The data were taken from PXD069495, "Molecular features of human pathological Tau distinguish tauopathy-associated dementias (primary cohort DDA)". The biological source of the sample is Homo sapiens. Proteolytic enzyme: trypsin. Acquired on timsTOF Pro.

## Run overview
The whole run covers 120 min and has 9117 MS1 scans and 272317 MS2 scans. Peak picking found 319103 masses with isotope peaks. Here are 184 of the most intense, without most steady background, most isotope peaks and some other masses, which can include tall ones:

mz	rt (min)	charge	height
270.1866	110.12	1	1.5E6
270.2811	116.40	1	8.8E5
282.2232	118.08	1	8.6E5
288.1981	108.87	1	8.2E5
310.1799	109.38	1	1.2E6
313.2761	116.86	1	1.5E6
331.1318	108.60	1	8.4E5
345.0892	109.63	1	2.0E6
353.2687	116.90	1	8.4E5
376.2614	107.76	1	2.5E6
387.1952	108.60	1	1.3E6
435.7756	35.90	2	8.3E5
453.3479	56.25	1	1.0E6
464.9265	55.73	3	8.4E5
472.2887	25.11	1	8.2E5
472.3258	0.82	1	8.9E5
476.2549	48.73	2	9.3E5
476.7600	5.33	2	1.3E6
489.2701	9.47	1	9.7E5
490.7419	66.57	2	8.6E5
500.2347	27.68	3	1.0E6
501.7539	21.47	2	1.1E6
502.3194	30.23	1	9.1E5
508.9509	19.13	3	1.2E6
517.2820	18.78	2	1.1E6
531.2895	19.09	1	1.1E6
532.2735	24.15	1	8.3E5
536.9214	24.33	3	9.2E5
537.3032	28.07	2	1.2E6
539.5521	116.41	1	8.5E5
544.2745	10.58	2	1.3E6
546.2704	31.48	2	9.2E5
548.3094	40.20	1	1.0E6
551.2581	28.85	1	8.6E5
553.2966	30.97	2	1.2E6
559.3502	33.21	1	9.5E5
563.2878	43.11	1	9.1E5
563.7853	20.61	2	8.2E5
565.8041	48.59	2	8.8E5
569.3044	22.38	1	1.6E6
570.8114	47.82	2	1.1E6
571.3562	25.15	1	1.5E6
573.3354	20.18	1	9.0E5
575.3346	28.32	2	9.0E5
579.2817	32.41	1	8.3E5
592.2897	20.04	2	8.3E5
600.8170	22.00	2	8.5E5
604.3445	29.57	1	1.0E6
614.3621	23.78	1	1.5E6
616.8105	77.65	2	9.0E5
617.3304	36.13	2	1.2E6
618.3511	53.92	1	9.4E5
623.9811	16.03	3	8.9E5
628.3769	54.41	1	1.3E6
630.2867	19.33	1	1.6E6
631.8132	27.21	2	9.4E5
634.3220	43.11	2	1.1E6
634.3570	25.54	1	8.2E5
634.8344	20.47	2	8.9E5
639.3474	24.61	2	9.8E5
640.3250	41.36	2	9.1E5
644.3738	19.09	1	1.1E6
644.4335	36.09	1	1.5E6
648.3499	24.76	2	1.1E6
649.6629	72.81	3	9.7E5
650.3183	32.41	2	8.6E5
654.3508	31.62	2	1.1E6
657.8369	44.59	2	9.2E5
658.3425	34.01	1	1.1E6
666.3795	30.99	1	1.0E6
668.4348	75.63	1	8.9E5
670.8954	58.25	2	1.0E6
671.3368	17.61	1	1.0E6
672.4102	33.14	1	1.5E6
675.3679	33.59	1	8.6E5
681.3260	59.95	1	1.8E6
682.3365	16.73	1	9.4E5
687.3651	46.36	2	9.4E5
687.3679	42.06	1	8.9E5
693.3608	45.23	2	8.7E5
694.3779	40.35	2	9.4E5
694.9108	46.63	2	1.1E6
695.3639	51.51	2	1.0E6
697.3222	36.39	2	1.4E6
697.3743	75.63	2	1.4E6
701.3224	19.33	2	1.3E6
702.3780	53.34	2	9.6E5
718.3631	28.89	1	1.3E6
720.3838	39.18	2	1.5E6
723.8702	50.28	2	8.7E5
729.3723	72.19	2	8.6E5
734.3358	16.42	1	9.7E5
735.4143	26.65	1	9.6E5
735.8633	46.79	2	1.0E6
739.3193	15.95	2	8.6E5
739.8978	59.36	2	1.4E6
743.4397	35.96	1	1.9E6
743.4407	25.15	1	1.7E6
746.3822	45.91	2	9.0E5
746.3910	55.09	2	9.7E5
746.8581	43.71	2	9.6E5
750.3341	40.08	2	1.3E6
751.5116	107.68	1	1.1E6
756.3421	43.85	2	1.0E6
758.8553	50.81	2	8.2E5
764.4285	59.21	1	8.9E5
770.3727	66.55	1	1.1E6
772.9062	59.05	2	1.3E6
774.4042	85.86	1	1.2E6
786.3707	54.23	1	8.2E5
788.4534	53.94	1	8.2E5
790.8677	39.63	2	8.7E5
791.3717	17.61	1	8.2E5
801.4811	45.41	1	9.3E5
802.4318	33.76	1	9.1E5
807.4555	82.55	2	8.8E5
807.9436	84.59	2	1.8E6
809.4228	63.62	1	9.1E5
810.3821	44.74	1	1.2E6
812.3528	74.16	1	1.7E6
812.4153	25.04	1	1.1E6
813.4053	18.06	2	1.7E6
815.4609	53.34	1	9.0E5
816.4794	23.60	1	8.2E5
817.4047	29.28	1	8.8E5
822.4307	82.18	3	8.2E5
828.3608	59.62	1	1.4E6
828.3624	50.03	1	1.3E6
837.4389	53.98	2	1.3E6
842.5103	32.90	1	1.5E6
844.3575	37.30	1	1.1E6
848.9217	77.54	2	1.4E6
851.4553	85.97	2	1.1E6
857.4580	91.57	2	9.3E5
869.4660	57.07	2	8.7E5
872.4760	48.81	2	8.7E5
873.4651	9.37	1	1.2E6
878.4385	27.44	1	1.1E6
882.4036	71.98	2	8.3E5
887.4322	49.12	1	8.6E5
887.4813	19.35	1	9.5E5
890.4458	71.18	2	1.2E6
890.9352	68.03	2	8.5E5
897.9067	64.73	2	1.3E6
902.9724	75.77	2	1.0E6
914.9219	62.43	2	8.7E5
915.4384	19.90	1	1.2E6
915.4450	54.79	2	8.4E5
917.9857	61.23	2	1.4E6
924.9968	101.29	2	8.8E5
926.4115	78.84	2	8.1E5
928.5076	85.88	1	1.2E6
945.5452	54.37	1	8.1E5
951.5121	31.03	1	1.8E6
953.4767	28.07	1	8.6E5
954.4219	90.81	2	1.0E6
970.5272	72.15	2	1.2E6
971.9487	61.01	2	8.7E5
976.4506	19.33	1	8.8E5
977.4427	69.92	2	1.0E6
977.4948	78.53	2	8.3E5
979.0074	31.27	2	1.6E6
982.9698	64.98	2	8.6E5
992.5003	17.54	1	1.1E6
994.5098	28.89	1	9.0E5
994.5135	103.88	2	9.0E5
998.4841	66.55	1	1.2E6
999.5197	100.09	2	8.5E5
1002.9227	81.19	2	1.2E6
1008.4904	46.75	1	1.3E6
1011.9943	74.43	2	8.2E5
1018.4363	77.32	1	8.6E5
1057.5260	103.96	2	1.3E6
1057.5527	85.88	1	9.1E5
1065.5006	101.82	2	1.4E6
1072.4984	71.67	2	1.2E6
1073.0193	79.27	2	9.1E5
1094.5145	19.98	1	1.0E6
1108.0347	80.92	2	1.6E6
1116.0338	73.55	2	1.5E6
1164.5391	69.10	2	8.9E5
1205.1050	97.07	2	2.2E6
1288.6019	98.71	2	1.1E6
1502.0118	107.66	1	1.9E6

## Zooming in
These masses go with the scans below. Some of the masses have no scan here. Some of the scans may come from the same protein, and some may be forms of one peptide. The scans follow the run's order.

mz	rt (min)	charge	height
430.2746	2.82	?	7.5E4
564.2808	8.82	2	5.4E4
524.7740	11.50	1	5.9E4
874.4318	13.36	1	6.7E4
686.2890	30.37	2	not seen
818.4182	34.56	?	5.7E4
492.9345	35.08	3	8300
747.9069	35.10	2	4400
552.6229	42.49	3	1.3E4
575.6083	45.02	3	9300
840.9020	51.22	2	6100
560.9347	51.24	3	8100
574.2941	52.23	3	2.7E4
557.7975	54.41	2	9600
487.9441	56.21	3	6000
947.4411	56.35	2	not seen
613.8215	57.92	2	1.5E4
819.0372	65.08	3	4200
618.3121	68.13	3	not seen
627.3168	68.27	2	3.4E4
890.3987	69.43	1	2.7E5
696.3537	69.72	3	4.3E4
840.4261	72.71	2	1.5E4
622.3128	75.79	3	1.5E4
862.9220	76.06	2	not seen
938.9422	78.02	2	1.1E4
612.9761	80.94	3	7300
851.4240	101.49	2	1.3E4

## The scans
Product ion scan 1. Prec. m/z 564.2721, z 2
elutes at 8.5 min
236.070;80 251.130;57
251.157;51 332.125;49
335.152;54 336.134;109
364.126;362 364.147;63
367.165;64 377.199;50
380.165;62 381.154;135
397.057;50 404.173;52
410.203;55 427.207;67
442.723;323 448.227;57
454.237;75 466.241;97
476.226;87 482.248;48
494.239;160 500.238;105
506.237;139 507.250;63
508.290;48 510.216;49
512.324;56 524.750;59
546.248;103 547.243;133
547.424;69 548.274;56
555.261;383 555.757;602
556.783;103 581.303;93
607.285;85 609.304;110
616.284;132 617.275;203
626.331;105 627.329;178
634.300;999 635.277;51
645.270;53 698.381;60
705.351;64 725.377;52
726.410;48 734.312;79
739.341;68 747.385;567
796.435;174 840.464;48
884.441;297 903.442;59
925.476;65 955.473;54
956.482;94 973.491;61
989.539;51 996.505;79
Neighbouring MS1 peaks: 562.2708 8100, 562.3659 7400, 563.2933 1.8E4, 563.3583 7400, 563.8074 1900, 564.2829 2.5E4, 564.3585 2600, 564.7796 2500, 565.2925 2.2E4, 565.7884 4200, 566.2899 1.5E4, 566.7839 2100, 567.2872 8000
What each peak is: 377.20 y3 +AMR; 506.24 y4 +E; 634.30 y5 +Q; 747.39 y6 +I; 884.44 y7 +H; 442.72 y7^2; 500.24 y8^2 +D; 381.15 b3 +QDH; 494.24 b4 +I; 616.28 y5-H2O; 617.28 y5-NH3; 364.13 b3-NH3; 476.23 b4-H2O; 734.31 b6-NH3; 367.17 b6-H2O^2; 466.24 a4; 555.26 p-H2O^2; 555.76 p-NH3^2
Proposed peptide: QDHIQEAMR (confidence 99%)

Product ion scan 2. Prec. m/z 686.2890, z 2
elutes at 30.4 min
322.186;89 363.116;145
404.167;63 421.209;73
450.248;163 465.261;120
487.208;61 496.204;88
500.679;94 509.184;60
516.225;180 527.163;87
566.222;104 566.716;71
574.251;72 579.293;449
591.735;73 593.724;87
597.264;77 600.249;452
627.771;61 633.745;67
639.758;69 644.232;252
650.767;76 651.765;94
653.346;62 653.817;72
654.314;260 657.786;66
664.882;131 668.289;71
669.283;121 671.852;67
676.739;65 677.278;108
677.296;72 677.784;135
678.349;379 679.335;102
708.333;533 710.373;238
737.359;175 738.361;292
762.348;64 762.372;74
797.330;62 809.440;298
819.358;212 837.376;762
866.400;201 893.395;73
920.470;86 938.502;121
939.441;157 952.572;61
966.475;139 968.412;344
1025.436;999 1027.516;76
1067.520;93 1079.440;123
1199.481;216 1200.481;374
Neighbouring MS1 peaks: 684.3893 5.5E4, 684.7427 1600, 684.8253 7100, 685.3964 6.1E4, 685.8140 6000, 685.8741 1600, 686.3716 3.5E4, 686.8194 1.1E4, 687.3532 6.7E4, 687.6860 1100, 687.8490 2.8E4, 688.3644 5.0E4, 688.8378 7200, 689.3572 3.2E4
What each peak is: 322.19 y2 +FR; 450.25 y3 +Q; 579.29 y4 +E; 708.33 y5 +E; 837.38 y6 +E; 968.41 y7 +M; 1025.44 y8 +G; 1199.48 y9 +C[Propionamide]; 600.25 y9^2; 650.77 y10^2 +T; 404.17 b4; 819.36 y6-H2O; 591.74 y9-NH3^2; 677.28 p-H2O^2; 677.78 p-NH3^2; 363.12 C[Propionamide]GM internal
Proposed peptide: ATC[Propionamide]GMEEEQFR (confidence 99%)

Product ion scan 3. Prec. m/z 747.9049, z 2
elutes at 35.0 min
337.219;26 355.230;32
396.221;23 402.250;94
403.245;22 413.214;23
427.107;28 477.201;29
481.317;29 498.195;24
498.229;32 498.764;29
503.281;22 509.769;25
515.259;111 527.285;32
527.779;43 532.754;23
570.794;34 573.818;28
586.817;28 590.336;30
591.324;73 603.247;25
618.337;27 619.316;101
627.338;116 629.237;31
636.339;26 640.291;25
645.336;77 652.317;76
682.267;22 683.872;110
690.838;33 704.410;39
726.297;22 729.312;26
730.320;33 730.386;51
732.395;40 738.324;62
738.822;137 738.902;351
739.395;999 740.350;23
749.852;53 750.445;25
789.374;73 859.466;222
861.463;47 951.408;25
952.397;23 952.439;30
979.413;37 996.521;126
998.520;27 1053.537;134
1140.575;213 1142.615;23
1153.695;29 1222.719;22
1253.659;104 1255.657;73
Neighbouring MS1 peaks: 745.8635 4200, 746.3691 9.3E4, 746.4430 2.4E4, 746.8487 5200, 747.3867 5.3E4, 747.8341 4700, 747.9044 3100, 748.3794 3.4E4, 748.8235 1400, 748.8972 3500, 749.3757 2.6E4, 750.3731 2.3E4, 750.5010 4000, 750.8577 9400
What each peak is: 402.25 y3 +QVR; 645.34 y5 +QD; 859.47 y7 +LT; 996.52 y8 +H; 498.76 y8^2; 1053.54 y9 +G; 527.29 y9^2; 1140.58 y10 +S; 570.79 y10^2; 1253.66 y11 +L; 627.34 y11^2; 683.87 y12^2 +L; 355.23 b3 +QLL; 636.34 b6 +SGH; 337.22 b3-H2O; 618.34 b6-H2O; 619.32 b6-NH3; 732.40 b7-NH3; 738.90 p-H2O^2; 739.40 p-NH3^2
Proposed peptide: QLLSGHLTQDQVR (confidence 99%)

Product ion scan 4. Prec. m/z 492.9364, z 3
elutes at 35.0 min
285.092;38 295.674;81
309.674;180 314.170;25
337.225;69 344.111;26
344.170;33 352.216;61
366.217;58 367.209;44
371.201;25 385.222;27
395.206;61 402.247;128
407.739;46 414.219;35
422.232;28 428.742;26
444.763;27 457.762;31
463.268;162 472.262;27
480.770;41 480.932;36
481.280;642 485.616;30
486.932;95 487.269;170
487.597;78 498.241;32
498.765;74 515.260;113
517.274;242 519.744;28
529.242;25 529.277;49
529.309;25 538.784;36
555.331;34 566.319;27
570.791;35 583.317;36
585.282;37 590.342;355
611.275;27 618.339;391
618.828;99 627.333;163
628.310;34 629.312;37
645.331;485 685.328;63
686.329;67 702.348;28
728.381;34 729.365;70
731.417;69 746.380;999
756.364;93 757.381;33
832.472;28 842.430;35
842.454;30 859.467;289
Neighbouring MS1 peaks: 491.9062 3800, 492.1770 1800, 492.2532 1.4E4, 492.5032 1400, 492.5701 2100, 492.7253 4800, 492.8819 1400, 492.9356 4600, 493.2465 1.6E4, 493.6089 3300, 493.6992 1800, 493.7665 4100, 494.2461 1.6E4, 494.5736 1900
What each peak is: 402.25 y3 +QVR; 517.27 y4 +D; 645.33 y5 +Q; 746.38 y6 +T; 859.47 y7 +L; 498.77 y8^2 +H; 481.28 b5; 618.34 b6 +H; 309.67 b6^2; 731.42 b7 +L; 366.22 b7^2; 832.47 b8 +T; 480.77 b9^2 +Q; 385.22 y3-NH3; 627.33 y5-H2O; 628.31 y5-NH3; 314.17 y5-H2O^2; 728.38 y6-H2O; 729.37 y6-NH3; 842.43 y7-NH3; 337.23 b3-H2O; 463.27 b5-H2O; 407.74 b8-H2O^2; 472.26 b9-NH3^2; 529.28 b10-H2O^2; 590.34 a6; 486.93 p-H2O^3; 487.27 p-NH3^3
Proposed peptide: QLLS[Dehydrated]GHLTQDQVR (confidence 30%)

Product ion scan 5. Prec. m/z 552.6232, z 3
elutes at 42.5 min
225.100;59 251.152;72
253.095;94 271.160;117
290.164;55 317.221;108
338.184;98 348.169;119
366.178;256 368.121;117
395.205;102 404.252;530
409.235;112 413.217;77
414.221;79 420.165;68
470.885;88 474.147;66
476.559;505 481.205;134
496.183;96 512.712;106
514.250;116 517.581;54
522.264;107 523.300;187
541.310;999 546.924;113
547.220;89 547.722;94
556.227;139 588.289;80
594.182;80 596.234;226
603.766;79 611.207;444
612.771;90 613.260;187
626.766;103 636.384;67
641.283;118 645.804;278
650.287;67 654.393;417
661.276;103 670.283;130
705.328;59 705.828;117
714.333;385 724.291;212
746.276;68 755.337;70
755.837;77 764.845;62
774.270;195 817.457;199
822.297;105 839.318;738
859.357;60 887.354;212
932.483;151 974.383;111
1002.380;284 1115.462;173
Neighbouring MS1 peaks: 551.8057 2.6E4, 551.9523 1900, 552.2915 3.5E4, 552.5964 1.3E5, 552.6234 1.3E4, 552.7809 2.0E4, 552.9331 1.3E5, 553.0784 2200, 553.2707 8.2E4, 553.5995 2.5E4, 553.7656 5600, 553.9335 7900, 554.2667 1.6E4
What each peak is: 317.22 y3 +AVK
Proposed peptide: VIGIEC[Propionamide]SSISDYAVK isolated at M+1 (confidence 45%)

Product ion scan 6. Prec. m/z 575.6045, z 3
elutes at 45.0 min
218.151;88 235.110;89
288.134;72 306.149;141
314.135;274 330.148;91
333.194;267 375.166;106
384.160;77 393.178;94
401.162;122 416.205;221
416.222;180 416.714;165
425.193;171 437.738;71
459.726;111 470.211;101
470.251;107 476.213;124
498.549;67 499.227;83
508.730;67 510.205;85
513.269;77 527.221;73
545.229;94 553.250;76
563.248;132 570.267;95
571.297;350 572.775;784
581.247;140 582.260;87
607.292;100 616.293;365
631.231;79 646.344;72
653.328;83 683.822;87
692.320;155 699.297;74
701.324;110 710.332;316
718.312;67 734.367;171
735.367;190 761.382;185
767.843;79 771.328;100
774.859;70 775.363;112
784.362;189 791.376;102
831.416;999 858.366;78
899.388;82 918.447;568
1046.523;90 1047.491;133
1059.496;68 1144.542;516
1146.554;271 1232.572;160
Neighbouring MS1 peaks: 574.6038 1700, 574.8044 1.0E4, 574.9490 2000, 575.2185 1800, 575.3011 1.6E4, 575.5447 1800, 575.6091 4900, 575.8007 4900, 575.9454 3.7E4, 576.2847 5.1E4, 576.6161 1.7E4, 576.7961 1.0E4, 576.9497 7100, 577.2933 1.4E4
What each peak is: 333.19 y2 +WK; 470.25 y3 +H; 571.30 y4 +T; 734.37 y5 +Y; 831.42 y6 +P; 416.21 y6^2; 918.45 y7 +S; 459.73 y7^2; 1047.49 y8 +E; 1144.54 y9 +P; 572.78 y9^2; 616.29 y10^2 +S; 710.33 y12^2 +ST; 306.15 b3 +TGF; 393.18 b4 +S; 607.29 y10-H2O^2; 701.32 y12-H2O^2; 774.86 y13-H2O^2; 775.36 y13-NH3^2; 288.13 b3-H2O; 375.17 b4-H2O; 476.21 b5-H2O; 563.25 b6-H2O; 235.11 FS internal; 314.14 SPE internal; 425.19 THW internal; 499.23 PYTH internal
Proposed peptide: TGFSTSPESPYTHWK (confidence 99%)

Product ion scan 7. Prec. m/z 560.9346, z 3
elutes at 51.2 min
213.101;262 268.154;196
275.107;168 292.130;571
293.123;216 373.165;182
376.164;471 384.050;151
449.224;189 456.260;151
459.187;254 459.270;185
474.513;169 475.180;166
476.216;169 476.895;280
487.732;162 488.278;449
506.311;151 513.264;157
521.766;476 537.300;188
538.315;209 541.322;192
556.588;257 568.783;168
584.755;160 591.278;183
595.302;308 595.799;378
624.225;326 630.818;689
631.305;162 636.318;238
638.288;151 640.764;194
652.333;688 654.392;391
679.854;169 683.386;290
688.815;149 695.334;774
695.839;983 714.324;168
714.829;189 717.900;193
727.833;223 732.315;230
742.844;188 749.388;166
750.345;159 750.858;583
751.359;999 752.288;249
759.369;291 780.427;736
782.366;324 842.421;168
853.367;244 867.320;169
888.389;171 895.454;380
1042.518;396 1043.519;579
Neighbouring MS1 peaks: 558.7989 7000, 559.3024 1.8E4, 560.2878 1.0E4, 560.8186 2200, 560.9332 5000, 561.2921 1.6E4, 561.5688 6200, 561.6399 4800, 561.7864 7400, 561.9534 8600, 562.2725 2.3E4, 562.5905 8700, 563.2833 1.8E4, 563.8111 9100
What each peak is: 537.30 y4; 652.33 y5 +D; 780.43 y6 +K; 895.45 y7 +D; 1042.52 y8 +F; 521.77 y8^2; 595.30 y9^2 +F; 630.82 y10^2 +A; 695.33 y11^2 +E; 759.37 y12^2 +Q; 292.13 b2 +YQ; 750.86 y12-NH3^2; 275.11 b2-NH3; 475.18 b4-NH3; 476.22 QEAF internal; 595.80 y9^2+i; 695.84 y11^2+i; 751.36 y12-NH3^2+i
Proposed peptide: YQEAFFDKDYINK (confidence 99%)

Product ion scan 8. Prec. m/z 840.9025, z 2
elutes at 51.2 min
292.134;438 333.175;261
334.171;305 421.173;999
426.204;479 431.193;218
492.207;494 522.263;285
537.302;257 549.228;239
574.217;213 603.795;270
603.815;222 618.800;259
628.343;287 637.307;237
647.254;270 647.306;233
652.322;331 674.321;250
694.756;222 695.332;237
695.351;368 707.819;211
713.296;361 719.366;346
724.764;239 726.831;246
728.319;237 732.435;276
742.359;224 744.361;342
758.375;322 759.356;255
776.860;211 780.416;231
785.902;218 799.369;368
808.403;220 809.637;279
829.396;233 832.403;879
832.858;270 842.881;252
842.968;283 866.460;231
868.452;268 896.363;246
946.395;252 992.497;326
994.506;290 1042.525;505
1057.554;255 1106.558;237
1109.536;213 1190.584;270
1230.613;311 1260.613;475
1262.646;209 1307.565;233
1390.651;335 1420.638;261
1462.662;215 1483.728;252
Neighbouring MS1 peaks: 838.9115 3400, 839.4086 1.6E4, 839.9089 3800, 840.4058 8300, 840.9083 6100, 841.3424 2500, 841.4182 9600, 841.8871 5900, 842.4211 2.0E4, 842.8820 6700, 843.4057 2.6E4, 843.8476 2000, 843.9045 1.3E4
The same neutral mass as scan 7, at another charge and at about the same time. Shared peaks include scan 7's b2, y4, y5, y6, y8, y11^2 and y12^2.
What each peak is: 537.30 y4; 652.32 y5 +D; 780.42 y6 +K; 1042.53 y8 +FD; 1260.61 y10 +AF; 695.33 y11^2 +E; 759.36 y12^2 +Q; 292.13 b2 +YQ; 421.17 b3 +E; 492.21 b4 +A; 1307.57 b10; 1420.64 b11 +I
Proposed peptide: YQEAFFDKDYINK (confidence 99%)

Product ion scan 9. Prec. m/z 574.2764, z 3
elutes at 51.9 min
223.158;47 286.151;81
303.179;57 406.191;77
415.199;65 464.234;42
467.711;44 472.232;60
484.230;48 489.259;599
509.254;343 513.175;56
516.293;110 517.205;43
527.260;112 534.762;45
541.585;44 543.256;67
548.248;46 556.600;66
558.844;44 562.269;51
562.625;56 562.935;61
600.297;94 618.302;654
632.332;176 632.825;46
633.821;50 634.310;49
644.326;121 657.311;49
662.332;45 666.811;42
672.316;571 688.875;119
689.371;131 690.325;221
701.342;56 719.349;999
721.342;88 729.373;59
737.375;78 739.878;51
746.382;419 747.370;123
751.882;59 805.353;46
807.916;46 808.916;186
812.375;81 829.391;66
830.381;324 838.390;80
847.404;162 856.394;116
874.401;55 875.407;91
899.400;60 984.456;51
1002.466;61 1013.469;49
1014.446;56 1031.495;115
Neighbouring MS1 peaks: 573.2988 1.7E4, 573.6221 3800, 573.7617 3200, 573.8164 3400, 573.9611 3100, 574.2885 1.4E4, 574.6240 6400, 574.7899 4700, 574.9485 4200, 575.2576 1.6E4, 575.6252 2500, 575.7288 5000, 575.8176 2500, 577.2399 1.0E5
What each peak is: 303.18 y2 +QR; 489.26 y3 +W; 618.30 y4 +E; 719.35 y5 +T; 847.40 y6 +Q; 1031.50 y8 +PS; 527.26 b4; 690.33 b5 +Y; 874.40 b7 +PS; 1002.47 b8 +Q; 286.15 y2-NH3; 472.23 y3-NH3; 600.30 y4-H2O; 701.34 y5-H2O; 829.39 y6-H2O; 830.38 y6-NH3; 415.20 y6-H2O^2; 1013.47 y8-H2O; 1014.45 y8-NH3; 657.31 y10-H2O^2; 509.25 b4-H2O; 672.32 b5-H2O; 856.39 b7-H2O; 984.46 b8-H2O; 543.26 b9-H2O^2; 662.33 a5
Proposed peptide: EFLHYPSQTEWQR (confidence 99%)

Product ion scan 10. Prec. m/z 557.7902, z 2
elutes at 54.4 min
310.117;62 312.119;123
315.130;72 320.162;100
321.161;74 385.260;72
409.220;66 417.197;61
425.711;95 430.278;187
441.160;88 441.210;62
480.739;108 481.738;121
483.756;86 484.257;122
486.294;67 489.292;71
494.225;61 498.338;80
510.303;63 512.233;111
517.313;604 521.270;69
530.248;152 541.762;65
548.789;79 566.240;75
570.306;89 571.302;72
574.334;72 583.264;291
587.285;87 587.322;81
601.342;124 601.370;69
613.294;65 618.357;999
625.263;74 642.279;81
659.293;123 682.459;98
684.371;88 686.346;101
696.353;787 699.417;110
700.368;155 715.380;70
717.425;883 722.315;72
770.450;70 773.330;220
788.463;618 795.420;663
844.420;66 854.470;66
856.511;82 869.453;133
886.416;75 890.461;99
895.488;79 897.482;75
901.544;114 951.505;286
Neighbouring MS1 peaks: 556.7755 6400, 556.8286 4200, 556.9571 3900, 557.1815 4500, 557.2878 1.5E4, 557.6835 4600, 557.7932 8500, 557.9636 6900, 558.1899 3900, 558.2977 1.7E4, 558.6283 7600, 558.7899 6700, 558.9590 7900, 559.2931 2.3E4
What each peak is: 409.22 y3 +SFR; 583.26 y4 +C[Propionamide]; 696.35 y5 +I; 795.42 y6 +V; 951.51 y8 +GV; 320.16 b3 +YGV; 566.24 y4-NH3; 548.79 p-H2O^2
Proposed peptide: YGVVIC[Propionamide]SFR (confidence 99%)
Looks chimeric with: TVEEAENIAVTSGVVR, 3+, precursor 558.63. Ions: 430.28 y4; 517.31 y5; 530.25 b5; 618.36 y6; 659.29 b6; 717.43 y7; 773.33 b7; 788.46 y8; 886.42 b8; 901.54 y9

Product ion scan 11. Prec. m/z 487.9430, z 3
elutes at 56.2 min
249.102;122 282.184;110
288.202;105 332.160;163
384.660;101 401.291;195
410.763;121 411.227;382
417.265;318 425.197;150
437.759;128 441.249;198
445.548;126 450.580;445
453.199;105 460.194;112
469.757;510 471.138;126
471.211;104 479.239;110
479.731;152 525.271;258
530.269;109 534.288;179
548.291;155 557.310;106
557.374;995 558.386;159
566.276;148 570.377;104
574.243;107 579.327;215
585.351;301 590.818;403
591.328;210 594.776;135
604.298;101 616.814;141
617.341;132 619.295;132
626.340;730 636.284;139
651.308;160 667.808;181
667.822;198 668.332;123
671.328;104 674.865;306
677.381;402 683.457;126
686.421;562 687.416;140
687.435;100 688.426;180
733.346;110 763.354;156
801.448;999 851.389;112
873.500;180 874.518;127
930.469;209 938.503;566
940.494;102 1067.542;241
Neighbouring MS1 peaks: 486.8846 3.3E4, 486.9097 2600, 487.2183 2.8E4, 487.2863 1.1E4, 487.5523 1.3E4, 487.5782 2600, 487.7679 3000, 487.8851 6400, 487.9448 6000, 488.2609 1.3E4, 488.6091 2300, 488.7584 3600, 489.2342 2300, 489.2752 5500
What each peak is: 288.20 y2 +LR; 401.29 y3 +L; 557.37 y5 +GV; 686.42 y6 +E; 801.45 y7 +D; 938.50 y8 +H; 469.76 y8^2; 1067.54 y9 +E; 590.82 y10^2 +L; 626.34 y11^2 +A; 674.87 y12^2 +P; 282.18 b3 +LPA; 525.27 y9-H2O^2; 617.34 y11-H2O^2; 411.23 PALE internal
Proposed peptide: LPALEHDEGVLLR (confidence 99%)

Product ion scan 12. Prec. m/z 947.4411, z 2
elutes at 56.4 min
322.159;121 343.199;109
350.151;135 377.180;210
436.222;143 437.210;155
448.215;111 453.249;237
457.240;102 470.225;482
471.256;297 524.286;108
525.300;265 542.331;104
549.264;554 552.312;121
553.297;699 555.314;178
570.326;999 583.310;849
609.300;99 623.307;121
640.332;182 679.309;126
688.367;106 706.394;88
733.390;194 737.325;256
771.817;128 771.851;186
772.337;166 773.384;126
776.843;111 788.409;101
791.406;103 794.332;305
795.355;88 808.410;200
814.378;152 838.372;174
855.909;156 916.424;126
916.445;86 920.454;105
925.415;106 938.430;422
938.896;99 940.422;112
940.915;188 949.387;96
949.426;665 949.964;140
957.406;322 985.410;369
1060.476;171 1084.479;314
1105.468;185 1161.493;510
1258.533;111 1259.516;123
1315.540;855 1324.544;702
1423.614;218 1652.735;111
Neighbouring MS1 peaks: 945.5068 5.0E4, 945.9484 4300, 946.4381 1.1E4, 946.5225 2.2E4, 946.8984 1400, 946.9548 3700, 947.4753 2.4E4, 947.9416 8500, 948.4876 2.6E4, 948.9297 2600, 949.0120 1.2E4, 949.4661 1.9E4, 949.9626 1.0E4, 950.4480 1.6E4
What each peak is: 679.31 y5; 794.33 y6 +D; 957.41 y7 +Y; 1161.49 y9 +GF; 1324.54 y10 +Y; 1423.61 y11 +V; 1652.74 y13 +TQ; 343.20 b3 +QIT; 471.26 b4 +Q; 570.33 b5 +V; 733.39 b6 +Y; 453.25 b4-H2O; 552.31 b5-H2O; 553.30 b5-NH3; 773.38 b7-NH3; 920.45 b8-NH3; 542.33 a5; 938.43 p-H2O^2
Proposed peptide: QITQVYGFYDEC[Propionamide]QTK (confidence 99%)

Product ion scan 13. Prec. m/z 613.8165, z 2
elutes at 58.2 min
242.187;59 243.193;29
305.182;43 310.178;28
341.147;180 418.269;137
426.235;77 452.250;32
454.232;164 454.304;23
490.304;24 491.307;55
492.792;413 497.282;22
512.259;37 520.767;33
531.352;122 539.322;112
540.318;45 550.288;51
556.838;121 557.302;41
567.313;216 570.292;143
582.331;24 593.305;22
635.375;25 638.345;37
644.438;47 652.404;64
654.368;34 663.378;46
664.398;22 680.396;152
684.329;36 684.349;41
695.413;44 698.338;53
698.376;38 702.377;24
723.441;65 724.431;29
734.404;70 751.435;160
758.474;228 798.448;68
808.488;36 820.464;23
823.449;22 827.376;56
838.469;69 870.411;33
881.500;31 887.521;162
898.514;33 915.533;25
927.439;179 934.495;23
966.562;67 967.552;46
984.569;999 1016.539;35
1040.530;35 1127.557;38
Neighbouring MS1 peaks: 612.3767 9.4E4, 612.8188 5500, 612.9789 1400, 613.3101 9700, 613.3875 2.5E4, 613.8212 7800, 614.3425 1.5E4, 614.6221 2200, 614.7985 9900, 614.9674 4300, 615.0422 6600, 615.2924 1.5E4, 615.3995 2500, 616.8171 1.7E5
What each peak is: 310.18 y2 +YK; 570.29 y4 +PY; 684.33 y5 +N; 870.41 y6 +W; 927.44 y7 +G; 1040.53 y8 +I; 520.77 y8^2; 1127.56 y9 +S; 512.26 y8-NH3^2
Proposed peptide: VSIGWNPYYK (confidence 90%)

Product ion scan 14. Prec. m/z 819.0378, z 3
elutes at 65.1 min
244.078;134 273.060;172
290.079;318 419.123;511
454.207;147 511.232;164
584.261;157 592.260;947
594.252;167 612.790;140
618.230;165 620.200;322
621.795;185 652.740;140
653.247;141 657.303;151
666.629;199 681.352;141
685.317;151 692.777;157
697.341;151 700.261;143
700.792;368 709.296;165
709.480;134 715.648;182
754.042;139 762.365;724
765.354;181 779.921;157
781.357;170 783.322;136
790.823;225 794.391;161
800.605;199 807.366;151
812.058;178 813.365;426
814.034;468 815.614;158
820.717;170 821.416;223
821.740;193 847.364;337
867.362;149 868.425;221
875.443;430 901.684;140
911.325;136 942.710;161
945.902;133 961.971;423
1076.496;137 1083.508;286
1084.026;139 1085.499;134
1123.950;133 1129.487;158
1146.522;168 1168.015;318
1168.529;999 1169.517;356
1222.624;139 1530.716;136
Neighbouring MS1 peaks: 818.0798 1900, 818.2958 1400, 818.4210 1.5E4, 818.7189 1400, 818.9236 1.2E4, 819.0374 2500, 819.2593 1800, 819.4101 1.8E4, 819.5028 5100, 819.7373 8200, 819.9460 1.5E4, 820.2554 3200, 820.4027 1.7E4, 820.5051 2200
What each peak is: 592.26 y4; 762.37 y6 +GL; 875.44 y7 +L; 1222.62 y10 +ALY; 794.39 y13^2 +NNH; 961.97 y16^2 +STF; 1083.51 y18^2 +EN; 290.08 b2 +C[Propionamide]D; 419.12 b3 +E; 620.20 b5 +NS; 652.74 b11^2; 709.30 b12^2 +L; 790.82 b13^2 +Y; 847.36 b14^2 +L; 700.79 b12-NH3^2; 867.36 b15-NH3^2; 813.37 p-NH3^3; 653.25 b11^2+i
Proposed peptide: C[Propionamide]DENSTFNNHALYLGLPC[Propionamide]C[Propionamide]K (confidence 99%)

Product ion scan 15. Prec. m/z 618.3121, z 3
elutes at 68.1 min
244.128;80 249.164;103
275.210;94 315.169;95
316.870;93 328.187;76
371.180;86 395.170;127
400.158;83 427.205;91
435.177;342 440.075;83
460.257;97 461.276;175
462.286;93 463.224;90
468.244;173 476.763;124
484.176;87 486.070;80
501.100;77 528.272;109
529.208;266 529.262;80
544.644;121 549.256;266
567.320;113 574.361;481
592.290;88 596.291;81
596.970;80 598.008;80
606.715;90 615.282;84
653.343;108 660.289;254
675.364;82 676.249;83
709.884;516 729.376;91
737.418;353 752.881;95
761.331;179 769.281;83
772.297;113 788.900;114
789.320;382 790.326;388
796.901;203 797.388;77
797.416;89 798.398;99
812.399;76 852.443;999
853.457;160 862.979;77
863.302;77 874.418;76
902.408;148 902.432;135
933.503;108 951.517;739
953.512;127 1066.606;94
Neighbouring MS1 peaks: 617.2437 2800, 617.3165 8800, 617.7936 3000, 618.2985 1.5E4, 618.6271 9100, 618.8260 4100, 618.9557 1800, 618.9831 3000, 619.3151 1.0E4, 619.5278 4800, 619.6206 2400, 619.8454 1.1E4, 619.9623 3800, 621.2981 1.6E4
What each peak is: 275.21 y2 +KK; 461.28 y4 +AD; 574.36 y5 +I; 737.42 y6 +Y; 852.44 y7 +D; 951.52 y8 +V; 709.88 y12^2; 796.90 y13^2 +C[Propionamide]; 435.18 b3 +LM[Oxidation]C[Propionamide]; 660.29 b5 +PQ; 789.32 b6 +E; 902.41 b7 +I; 933.50 y8-H2O; 596.29 b5-CH4SO; 772.30 b6-NH3; 761.33 a6; 874.42 a7; 244.13 DK internal; 315.17 ADK internal; 328.19 IVD internal; 463.22 DYIA internal; 468.24 PQEI internal; 529.21 C[Propionamide]PQE internal; 567.32 PQEIV internal; 790.33 b6+i
Proposed peptide: LM[Oxidation]C[Propionamide]PQEIVDYIADKK (confidence 99%)

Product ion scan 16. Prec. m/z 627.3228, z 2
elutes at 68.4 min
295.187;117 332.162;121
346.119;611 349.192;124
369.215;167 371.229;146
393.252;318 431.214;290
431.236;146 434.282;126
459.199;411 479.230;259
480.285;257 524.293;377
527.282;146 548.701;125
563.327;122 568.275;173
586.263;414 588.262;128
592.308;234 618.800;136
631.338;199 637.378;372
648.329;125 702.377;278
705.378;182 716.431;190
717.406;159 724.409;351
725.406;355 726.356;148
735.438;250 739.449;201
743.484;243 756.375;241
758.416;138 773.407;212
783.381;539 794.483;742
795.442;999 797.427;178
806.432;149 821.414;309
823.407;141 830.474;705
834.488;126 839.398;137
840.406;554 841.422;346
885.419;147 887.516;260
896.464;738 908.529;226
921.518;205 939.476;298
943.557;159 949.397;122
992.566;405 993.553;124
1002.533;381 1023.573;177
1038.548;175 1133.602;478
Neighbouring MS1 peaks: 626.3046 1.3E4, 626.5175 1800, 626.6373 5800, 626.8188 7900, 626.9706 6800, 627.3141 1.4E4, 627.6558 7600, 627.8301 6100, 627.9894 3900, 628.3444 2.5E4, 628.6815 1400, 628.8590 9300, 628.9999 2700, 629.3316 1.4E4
What each peak is: 393.25 y3 +VFK; 524.29 y4 +M; 637.38 y5 +I; 724.41 y6 +S; 795.44 y7 +A; 908.53 y8 +I; 346.12 b3 +C[Propionamide]GN; 459.20 b4 +I; 332.16 SIM internal; 431.24 SIMV internal
Proposed peptide: C[Propionamide]GNIASIMVFK (confidence 99%)

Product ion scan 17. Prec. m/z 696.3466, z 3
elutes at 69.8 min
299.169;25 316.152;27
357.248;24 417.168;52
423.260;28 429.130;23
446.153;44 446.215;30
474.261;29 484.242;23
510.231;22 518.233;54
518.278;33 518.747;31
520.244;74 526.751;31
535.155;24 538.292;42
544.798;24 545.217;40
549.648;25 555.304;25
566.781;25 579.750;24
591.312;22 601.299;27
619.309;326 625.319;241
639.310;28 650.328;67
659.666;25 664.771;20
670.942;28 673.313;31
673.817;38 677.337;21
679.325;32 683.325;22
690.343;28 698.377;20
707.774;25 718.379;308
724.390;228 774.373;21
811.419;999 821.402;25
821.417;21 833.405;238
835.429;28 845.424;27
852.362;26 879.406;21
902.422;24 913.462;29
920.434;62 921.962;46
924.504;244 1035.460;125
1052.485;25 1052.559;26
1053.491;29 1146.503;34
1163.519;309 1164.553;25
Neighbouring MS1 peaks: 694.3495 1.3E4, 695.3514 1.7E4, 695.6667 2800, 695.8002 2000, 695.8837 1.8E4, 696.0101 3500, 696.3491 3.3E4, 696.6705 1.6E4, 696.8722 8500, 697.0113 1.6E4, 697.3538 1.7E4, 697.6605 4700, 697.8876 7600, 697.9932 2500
What each peak is: 423.26 y3 +LYK; 538.29 y4 +D; 625.32 y5 +S; 724.39 y6 +V; 811.42 y7 +S; 924.50 y8 +I; 1052.56 y9 +Q; 520.24 b4; 619.31 b5 +V; 718.38 b6 +V; 833.41 b7 +D; 920.43 b8 +S; 1035.46 b9 +D; 518.23 b9^2; 1163.52 b10 +Q; 518.28 y9-NH3^2; 601.30 b5-H2O; 902.42 b8-H2O; 1146.50 b10-NH3; 673.31 b12-H2O^2; 673.82 b12-NH3^2; 591.31 a5; 690.34 p-H2O^3; 316.15 SDL internal; 446.15 DSDQ internal
Proposed peptide: KDFEVVDSDQISVSDLYK (confidence 99%)

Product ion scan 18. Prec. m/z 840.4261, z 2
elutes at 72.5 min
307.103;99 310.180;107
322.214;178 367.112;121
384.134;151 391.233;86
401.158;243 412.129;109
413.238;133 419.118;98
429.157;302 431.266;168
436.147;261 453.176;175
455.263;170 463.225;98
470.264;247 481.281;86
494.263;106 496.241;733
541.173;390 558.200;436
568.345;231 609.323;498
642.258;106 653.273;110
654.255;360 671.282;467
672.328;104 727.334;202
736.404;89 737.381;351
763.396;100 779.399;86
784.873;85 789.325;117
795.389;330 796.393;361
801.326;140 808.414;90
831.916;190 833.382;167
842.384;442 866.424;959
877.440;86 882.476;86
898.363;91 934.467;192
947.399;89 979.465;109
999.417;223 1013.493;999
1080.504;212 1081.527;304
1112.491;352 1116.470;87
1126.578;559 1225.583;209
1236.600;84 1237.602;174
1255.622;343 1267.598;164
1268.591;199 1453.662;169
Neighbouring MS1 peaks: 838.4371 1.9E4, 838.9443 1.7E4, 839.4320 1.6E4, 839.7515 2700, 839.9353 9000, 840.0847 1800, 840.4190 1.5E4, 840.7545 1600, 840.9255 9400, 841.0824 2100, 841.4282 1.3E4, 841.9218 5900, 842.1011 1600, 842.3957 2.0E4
What each peak is: 431.27 y4; 877.44 y8; 934.47 y9 +G; 1081.53 y10 +F; 1267.60 y12 +GE; 1453.66 y14 +GE; 727.33 y14^2; 413.24 b4; 470.26 b5 +G; 831.92 p-NH3^2; 1268.59 y12+i
Proposed peptide: ILGEGEFGSVMEGNLK (confidence 90%)
Looks chimeric with: VINQILTEMDGMSTK, 2+, precursor 840.42. Ions: 455.26 b4; 568.35 b5; 898.36 y8; 999.42 y9; 1112.49 y10; 1225.58 y11

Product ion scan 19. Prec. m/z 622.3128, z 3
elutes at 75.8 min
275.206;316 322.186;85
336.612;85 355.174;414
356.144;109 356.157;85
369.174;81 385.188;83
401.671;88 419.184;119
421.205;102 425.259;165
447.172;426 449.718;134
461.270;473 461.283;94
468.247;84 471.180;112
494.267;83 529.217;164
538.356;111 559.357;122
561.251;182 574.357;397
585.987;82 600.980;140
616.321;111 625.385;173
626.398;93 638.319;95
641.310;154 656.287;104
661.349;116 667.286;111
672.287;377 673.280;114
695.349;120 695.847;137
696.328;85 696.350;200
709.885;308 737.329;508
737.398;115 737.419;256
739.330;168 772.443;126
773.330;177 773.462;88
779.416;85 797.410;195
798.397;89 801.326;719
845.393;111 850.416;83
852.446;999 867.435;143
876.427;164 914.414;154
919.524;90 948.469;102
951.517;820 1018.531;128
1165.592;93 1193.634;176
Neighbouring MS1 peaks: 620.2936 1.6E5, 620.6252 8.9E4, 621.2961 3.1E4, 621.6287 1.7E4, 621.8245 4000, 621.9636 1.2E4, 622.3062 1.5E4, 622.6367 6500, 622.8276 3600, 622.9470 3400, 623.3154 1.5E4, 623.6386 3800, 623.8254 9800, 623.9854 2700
Relative to scan 15, this peptide measures about 12.00 Da heavier. The peaks in common include scan 15's y2, y4, y5, y6, y7, y8 and y12^2. Shifted by that mass: that scan's b3 to 447.17, b5 to 672.29, b6 to 801.33, b7 to 914.41.
What each peak is: 275.21 y2 +KK; 461.27 y4 +AD; 574.36 y5 +I; 737.42 y6 +Y; 852.45 y7 +D; 951.52 y8 +V; 1193.63 y10 +EI; 661.35 y11^2 +Q; 709.89 y12^2 +P; 447.17 b3 +[Formyl]-LMC[Propionamide]; 672.29 b5 +PQ; 801.33 b6 +E; 914.41 b7 +I; 419.18 a3; 773.33 a6; 468.25 PQEI internal
Proposed peptide: [Formyl]-LMC[Propionamide]PQEIVDYIADKK (confidence 90%)

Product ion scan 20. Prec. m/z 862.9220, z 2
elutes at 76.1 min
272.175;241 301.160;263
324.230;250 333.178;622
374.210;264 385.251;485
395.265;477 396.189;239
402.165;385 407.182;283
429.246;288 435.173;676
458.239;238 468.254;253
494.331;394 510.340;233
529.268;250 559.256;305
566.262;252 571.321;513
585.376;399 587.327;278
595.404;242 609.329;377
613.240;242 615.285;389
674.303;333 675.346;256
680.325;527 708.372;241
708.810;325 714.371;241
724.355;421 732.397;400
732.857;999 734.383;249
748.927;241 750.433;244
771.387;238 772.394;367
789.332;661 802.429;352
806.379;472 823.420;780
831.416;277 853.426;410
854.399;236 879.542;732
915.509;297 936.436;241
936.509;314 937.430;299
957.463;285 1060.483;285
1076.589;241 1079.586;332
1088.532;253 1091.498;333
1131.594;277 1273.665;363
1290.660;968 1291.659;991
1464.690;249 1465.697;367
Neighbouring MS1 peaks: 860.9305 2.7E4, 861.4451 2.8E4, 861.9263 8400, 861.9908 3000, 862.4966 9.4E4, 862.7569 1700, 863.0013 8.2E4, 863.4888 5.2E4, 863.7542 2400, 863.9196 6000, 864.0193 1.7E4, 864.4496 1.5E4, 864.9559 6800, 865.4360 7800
Against scan 15, the neutral mass is about 128.09 Da lighter. Shared peaks include that scan's b3 and b6. Moved by the same mass, divided by the ion's charge: that scan's y6 to 609.33 (y5 here), y7 to 724.36 (y6 here), y8 to 823.42 (y7 here), y13^2 to 732.86 (y12^2 here).
What each peak is: 333.18 y3 +ADK; 609.33 y5 +YI; 724.36 y6 +D; 823.42 y7 +V; 936.51 y8 +I; 1290.66 y11 +PQE; 1464.69 y12 +C[Propionamide]; 732.86 y12^2; 806.38 y13^2 +M[Oxidation]; 435.17 b3 +LM[Oxidation]C[Propionamide]; 789.33 b6 +PQE; 407.18 a3; 854.40 p-NH3^2; 1291.66 y11+i; 1465.70 y12+i
Proposed peptide: LM[Oxidation]C[Propionamide]PQEIVDYIADK (confidence 99%)

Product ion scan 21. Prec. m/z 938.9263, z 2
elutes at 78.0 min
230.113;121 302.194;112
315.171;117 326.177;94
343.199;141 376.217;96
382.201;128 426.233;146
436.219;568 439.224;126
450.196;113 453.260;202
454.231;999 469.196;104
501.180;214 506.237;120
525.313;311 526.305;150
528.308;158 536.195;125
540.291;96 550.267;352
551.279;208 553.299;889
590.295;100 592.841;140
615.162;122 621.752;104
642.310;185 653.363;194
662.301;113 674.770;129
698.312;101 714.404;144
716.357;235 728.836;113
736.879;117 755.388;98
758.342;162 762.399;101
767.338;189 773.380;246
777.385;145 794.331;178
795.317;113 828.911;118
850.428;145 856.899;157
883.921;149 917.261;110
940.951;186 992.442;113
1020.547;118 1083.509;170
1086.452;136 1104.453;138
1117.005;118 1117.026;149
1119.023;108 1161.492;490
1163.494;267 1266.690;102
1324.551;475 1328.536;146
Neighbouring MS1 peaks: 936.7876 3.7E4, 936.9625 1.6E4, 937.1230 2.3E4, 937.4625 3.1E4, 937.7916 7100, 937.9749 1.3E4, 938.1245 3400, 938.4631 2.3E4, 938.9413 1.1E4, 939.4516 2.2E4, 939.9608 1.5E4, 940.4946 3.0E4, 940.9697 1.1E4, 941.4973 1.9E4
Compared with scan 12, this peptide measures about 17.03 Da lighter. The peaks in common include that scan's y6, y9 and y10. Shifted by that mass: scan 12's b3 to 326.18, b4 to 454.23, b5 to 553.30, b6 to 716.36.
What each peak is: 376.22 y3 +QTK; 550.27 y4 +C[Propionamide]; 794.33 y6 +DE; 1104.45 y8 +FY; 1161.49 y9 +G; 1324.55 y10 +Y; 326.18 b3 +[Gln->pyro-Glu]-QIT; 454.23 b4 +Q; 553.30 b5 +V; 716.36 b6 +Y; 773.38 b7 +G; 1083.51 b9 +FY; 1086.45 y8-H2O; 767.34 y12-H2O^2; 436.22 b4-H2O; 426.23 a4; 230.11 TQ internal; 343.20 ITQ internal
Proposed peptide: [Gln->pyro-Glu]-QITQVYGFYDEC[Propionamide]QTK (confidence 99%)

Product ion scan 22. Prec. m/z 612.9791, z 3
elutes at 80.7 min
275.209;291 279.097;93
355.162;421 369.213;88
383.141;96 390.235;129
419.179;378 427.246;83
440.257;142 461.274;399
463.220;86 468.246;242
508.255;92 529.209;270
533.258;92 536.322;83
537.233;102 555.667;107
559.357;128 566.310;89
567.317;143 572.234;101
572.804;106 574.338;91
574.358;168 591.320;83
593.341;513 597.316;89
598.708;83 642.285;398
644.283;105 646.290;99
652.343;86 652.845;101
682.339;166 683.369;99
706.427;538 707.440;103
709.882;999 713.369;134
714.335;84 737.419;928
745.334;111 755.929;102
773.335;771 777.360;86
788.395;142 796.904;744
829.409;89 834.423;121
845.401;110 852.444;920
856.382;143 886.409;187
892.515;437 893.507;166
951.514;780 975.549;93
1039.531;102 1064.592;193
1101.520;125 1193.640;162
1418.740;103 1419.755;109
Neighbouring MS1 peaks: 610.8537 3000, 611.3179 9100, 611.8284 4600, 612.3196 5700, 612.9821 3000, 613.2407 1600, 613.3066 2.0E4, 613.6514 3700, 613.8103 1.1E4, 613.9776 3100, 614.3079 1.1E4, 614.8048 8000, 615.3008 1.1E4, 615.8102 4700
Relative to scan 15, the neutral mass is about 16.00 Da lighter. Shared peaks include scan 15's y2, y4, y5, y6, y7, y8, y12^2 and y13^2. Shifted by that mass: scan 15's b3 to 419.18, b5 to 644.28, b6 to 773.34, b7 to 886.41.
What each peak is: 275.21 y2 +KK; 390.24 y3 +D; 461.27 y4 +A; 574.36 y5 +I; 737.42 y6 +Y; 369.21 y6^2; 852.44 y7 +D; 951.51 y8 +V; 1064.59 y9 +I; 1193.64 y10 +E; 597.32 y10^2; 1418.74 y12 +PQ; 709.88 y12^2; 796.90 y13^2 +C[Propionamide]; 419.18 b3 +LMC[Propionamide]; 644.28 b5 +PQ; 773.34 b6 +E; 886.41 b7 +I; 834.42 y7-H2O; 652.34 y11-H2O^2; 652.85 y11-NH3^2; 788.40 y13-NH3^2; 745.33 a6; 279.10 DY internal; 355.16 PQE internal; 463.22 DYIA internal; 468.25 PQEI internal; 529.21 C[Propionamide]PQE internal; 567.32 PQEIV internal; 682.34 PQEIVD internal; 1419.76 y12+i
Proposed peptide: LMC[Propionamide]PQEIVDYIADKK (confidence 99%)

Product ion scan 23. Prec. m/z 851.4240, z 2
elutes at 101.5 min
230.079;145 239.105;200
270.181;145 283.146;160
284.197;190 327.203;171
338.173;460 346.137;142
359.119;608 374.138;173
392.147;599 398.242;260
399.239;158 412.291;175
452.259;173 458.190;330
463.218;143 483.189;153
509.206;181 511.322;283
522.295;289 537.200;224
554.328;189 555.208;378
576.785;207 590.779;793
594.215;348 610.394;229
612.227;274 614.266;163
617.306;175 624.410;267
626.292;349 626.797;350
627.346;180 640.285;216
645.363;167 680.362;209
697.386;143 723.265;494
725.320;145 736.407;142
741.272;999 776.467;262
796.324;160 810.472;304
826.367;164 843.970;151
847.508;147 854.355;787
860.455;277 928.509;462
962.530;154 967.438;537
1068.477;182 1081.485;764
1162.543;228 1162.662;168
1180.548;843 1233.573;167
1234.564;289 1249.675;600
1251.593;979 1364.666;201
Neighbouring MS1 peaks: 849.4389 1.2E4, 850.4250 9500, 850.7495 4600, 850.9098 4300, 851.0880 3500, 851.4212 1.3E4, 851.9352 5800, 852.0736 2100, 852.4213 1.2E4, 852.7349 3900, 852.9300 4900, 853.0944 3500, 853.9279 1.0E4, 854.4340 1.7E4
What each peak is: 239.11 y2 +GY; 338.17 y3 +V; 522.30 y5 +AI; 392.15 b3 +EDF; 555.21 b4 +Y; 612.23 b5 +G; 741.27 b6 +E; 854.36 b7 +I; 967.44 b8 +L; 1081.49 b9 +N; 1180.55 b10 +V; 1251.59 b11 +A; 1364.67 b12 +I; 374.14 b3-H2O; 537.20 b4-H2O; 594.22 b5-H2O; 723.27 b6-H2O; 1162.54 b10-H2O; 1233.57 b11-H2O; 1234.56 b11-NH3; 826.37 a7; 270.18 IVG internal; 284.20 VAI internal; 327.20 LNV internal; 398.24 LNVA internal; 463.22 YGEI internal; 483.19 DFYG internal
Proposed peptide: EDFYGEILNVAIVGY (confidence 99%)

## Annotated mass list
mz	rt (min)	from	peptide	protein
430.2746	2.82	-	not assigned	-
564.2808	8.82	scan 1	QDHIQEAMR	DOCK3
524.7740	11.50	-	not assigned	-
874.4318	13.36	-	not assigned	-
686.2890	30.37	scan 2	ATC[Propionamide]GMEEEQFR	DOCK3
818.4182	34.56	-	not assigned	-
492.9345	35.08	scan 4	QLLS[Dehydrated]GHLTQDQVR (only a guess)	DOCK3, if the peptide is right
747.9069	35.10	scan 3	QLLSGHLTQDQVR	DOCK3
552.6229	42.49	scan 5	VIGIEC[Propionamide]SSISDYAVK isolated at M+1 (only a guess)	PRMT1, if the peptide is right
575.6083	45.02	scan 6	TGFSTSPESPYTHWK	PRMT1
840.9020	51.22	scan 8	YQEAFFDKDYINK	DOCK3
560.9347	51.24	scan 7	YQEAFFDKDYINK	DOCK3
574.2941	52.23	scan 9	EFLHYPSQTEWQR	DOCK3
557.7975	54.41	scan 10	YGVVIC[Propionamide]SFR	DOCK3
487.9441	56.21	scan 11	LPALEHDEGVLLR	DOCK3
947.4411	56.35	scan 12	QITQVYGFYDEC[Propionamide]QTK	PPP6C
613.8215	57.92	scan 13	VSIGWNPYYK	RFK
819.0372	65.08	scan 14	C[Propionamide]DENSTFNNHALYLGLPC[Propionamide]C[Propionamide]K	DOCK3
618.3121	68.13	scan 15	LM[Oxidation]C[Propionamide]PQEIVDYIADKK	NDUFAB1
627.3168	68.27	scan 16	C[Propionamide]GNIASIMVFK	PPP6C
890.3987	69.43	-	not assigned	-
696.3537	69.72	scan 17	KDFEVVDSDQISVSDLYK	DOCK3
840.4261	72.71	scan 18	ILGEGEFGSVMEGNLK	MERTK
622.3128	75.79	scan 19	[Formyl]-LMC[Propionamide]PQEIVDYIADKK	NDUFAB1
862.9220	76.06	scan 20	LM[Oxidation]C[Propionamide]PQEIVDYIADK	NDUFAB1
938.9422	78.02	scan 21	[Gln->pyro-Glu]-QITQVYGFYDEC[Propionamide]QTK	PPP6C
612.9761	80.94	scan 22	LMC[Propionamide]PQEIVDYIADKK	NDUFAB1
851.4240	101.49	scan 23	EDFYGEILNVAIVGY	RFK

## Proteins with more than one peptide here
- Scans 1, 2, 3, 7, 8, 9, 10, 11, 14 and 17: 9 peptides of Dedicator of cytokinesis protein 3 (DOCK3, Q8IZD9). These scans cover residues 10-18, 128-140, 165-182, 550-569, 720-728, 747-757, 1277-1289, 1559-1571 and 1982-1994 of its 2030 residues. Scan 4 may belong here too.
- Scans 12, 16 and 21: 2 peptides of Serine/threonine-protein phosphatase 6 catalytic subunit (PPP6C, O00743). These scans cover residues 118-132 and 265-275 of its 305 residues.
- Scans 13 and 23: 2 peptides of Riboflavin kinase (RFK, Q969G6). These scans cover residues 63-72 and 88-102 of its 155 residues.
- Scans 15, 19, 20 and 22: 2 peptides of Acyl carrier protein, mitochondrial (NDUFAB1, O14561). These scans cover residues 138-152 of its 156 residues.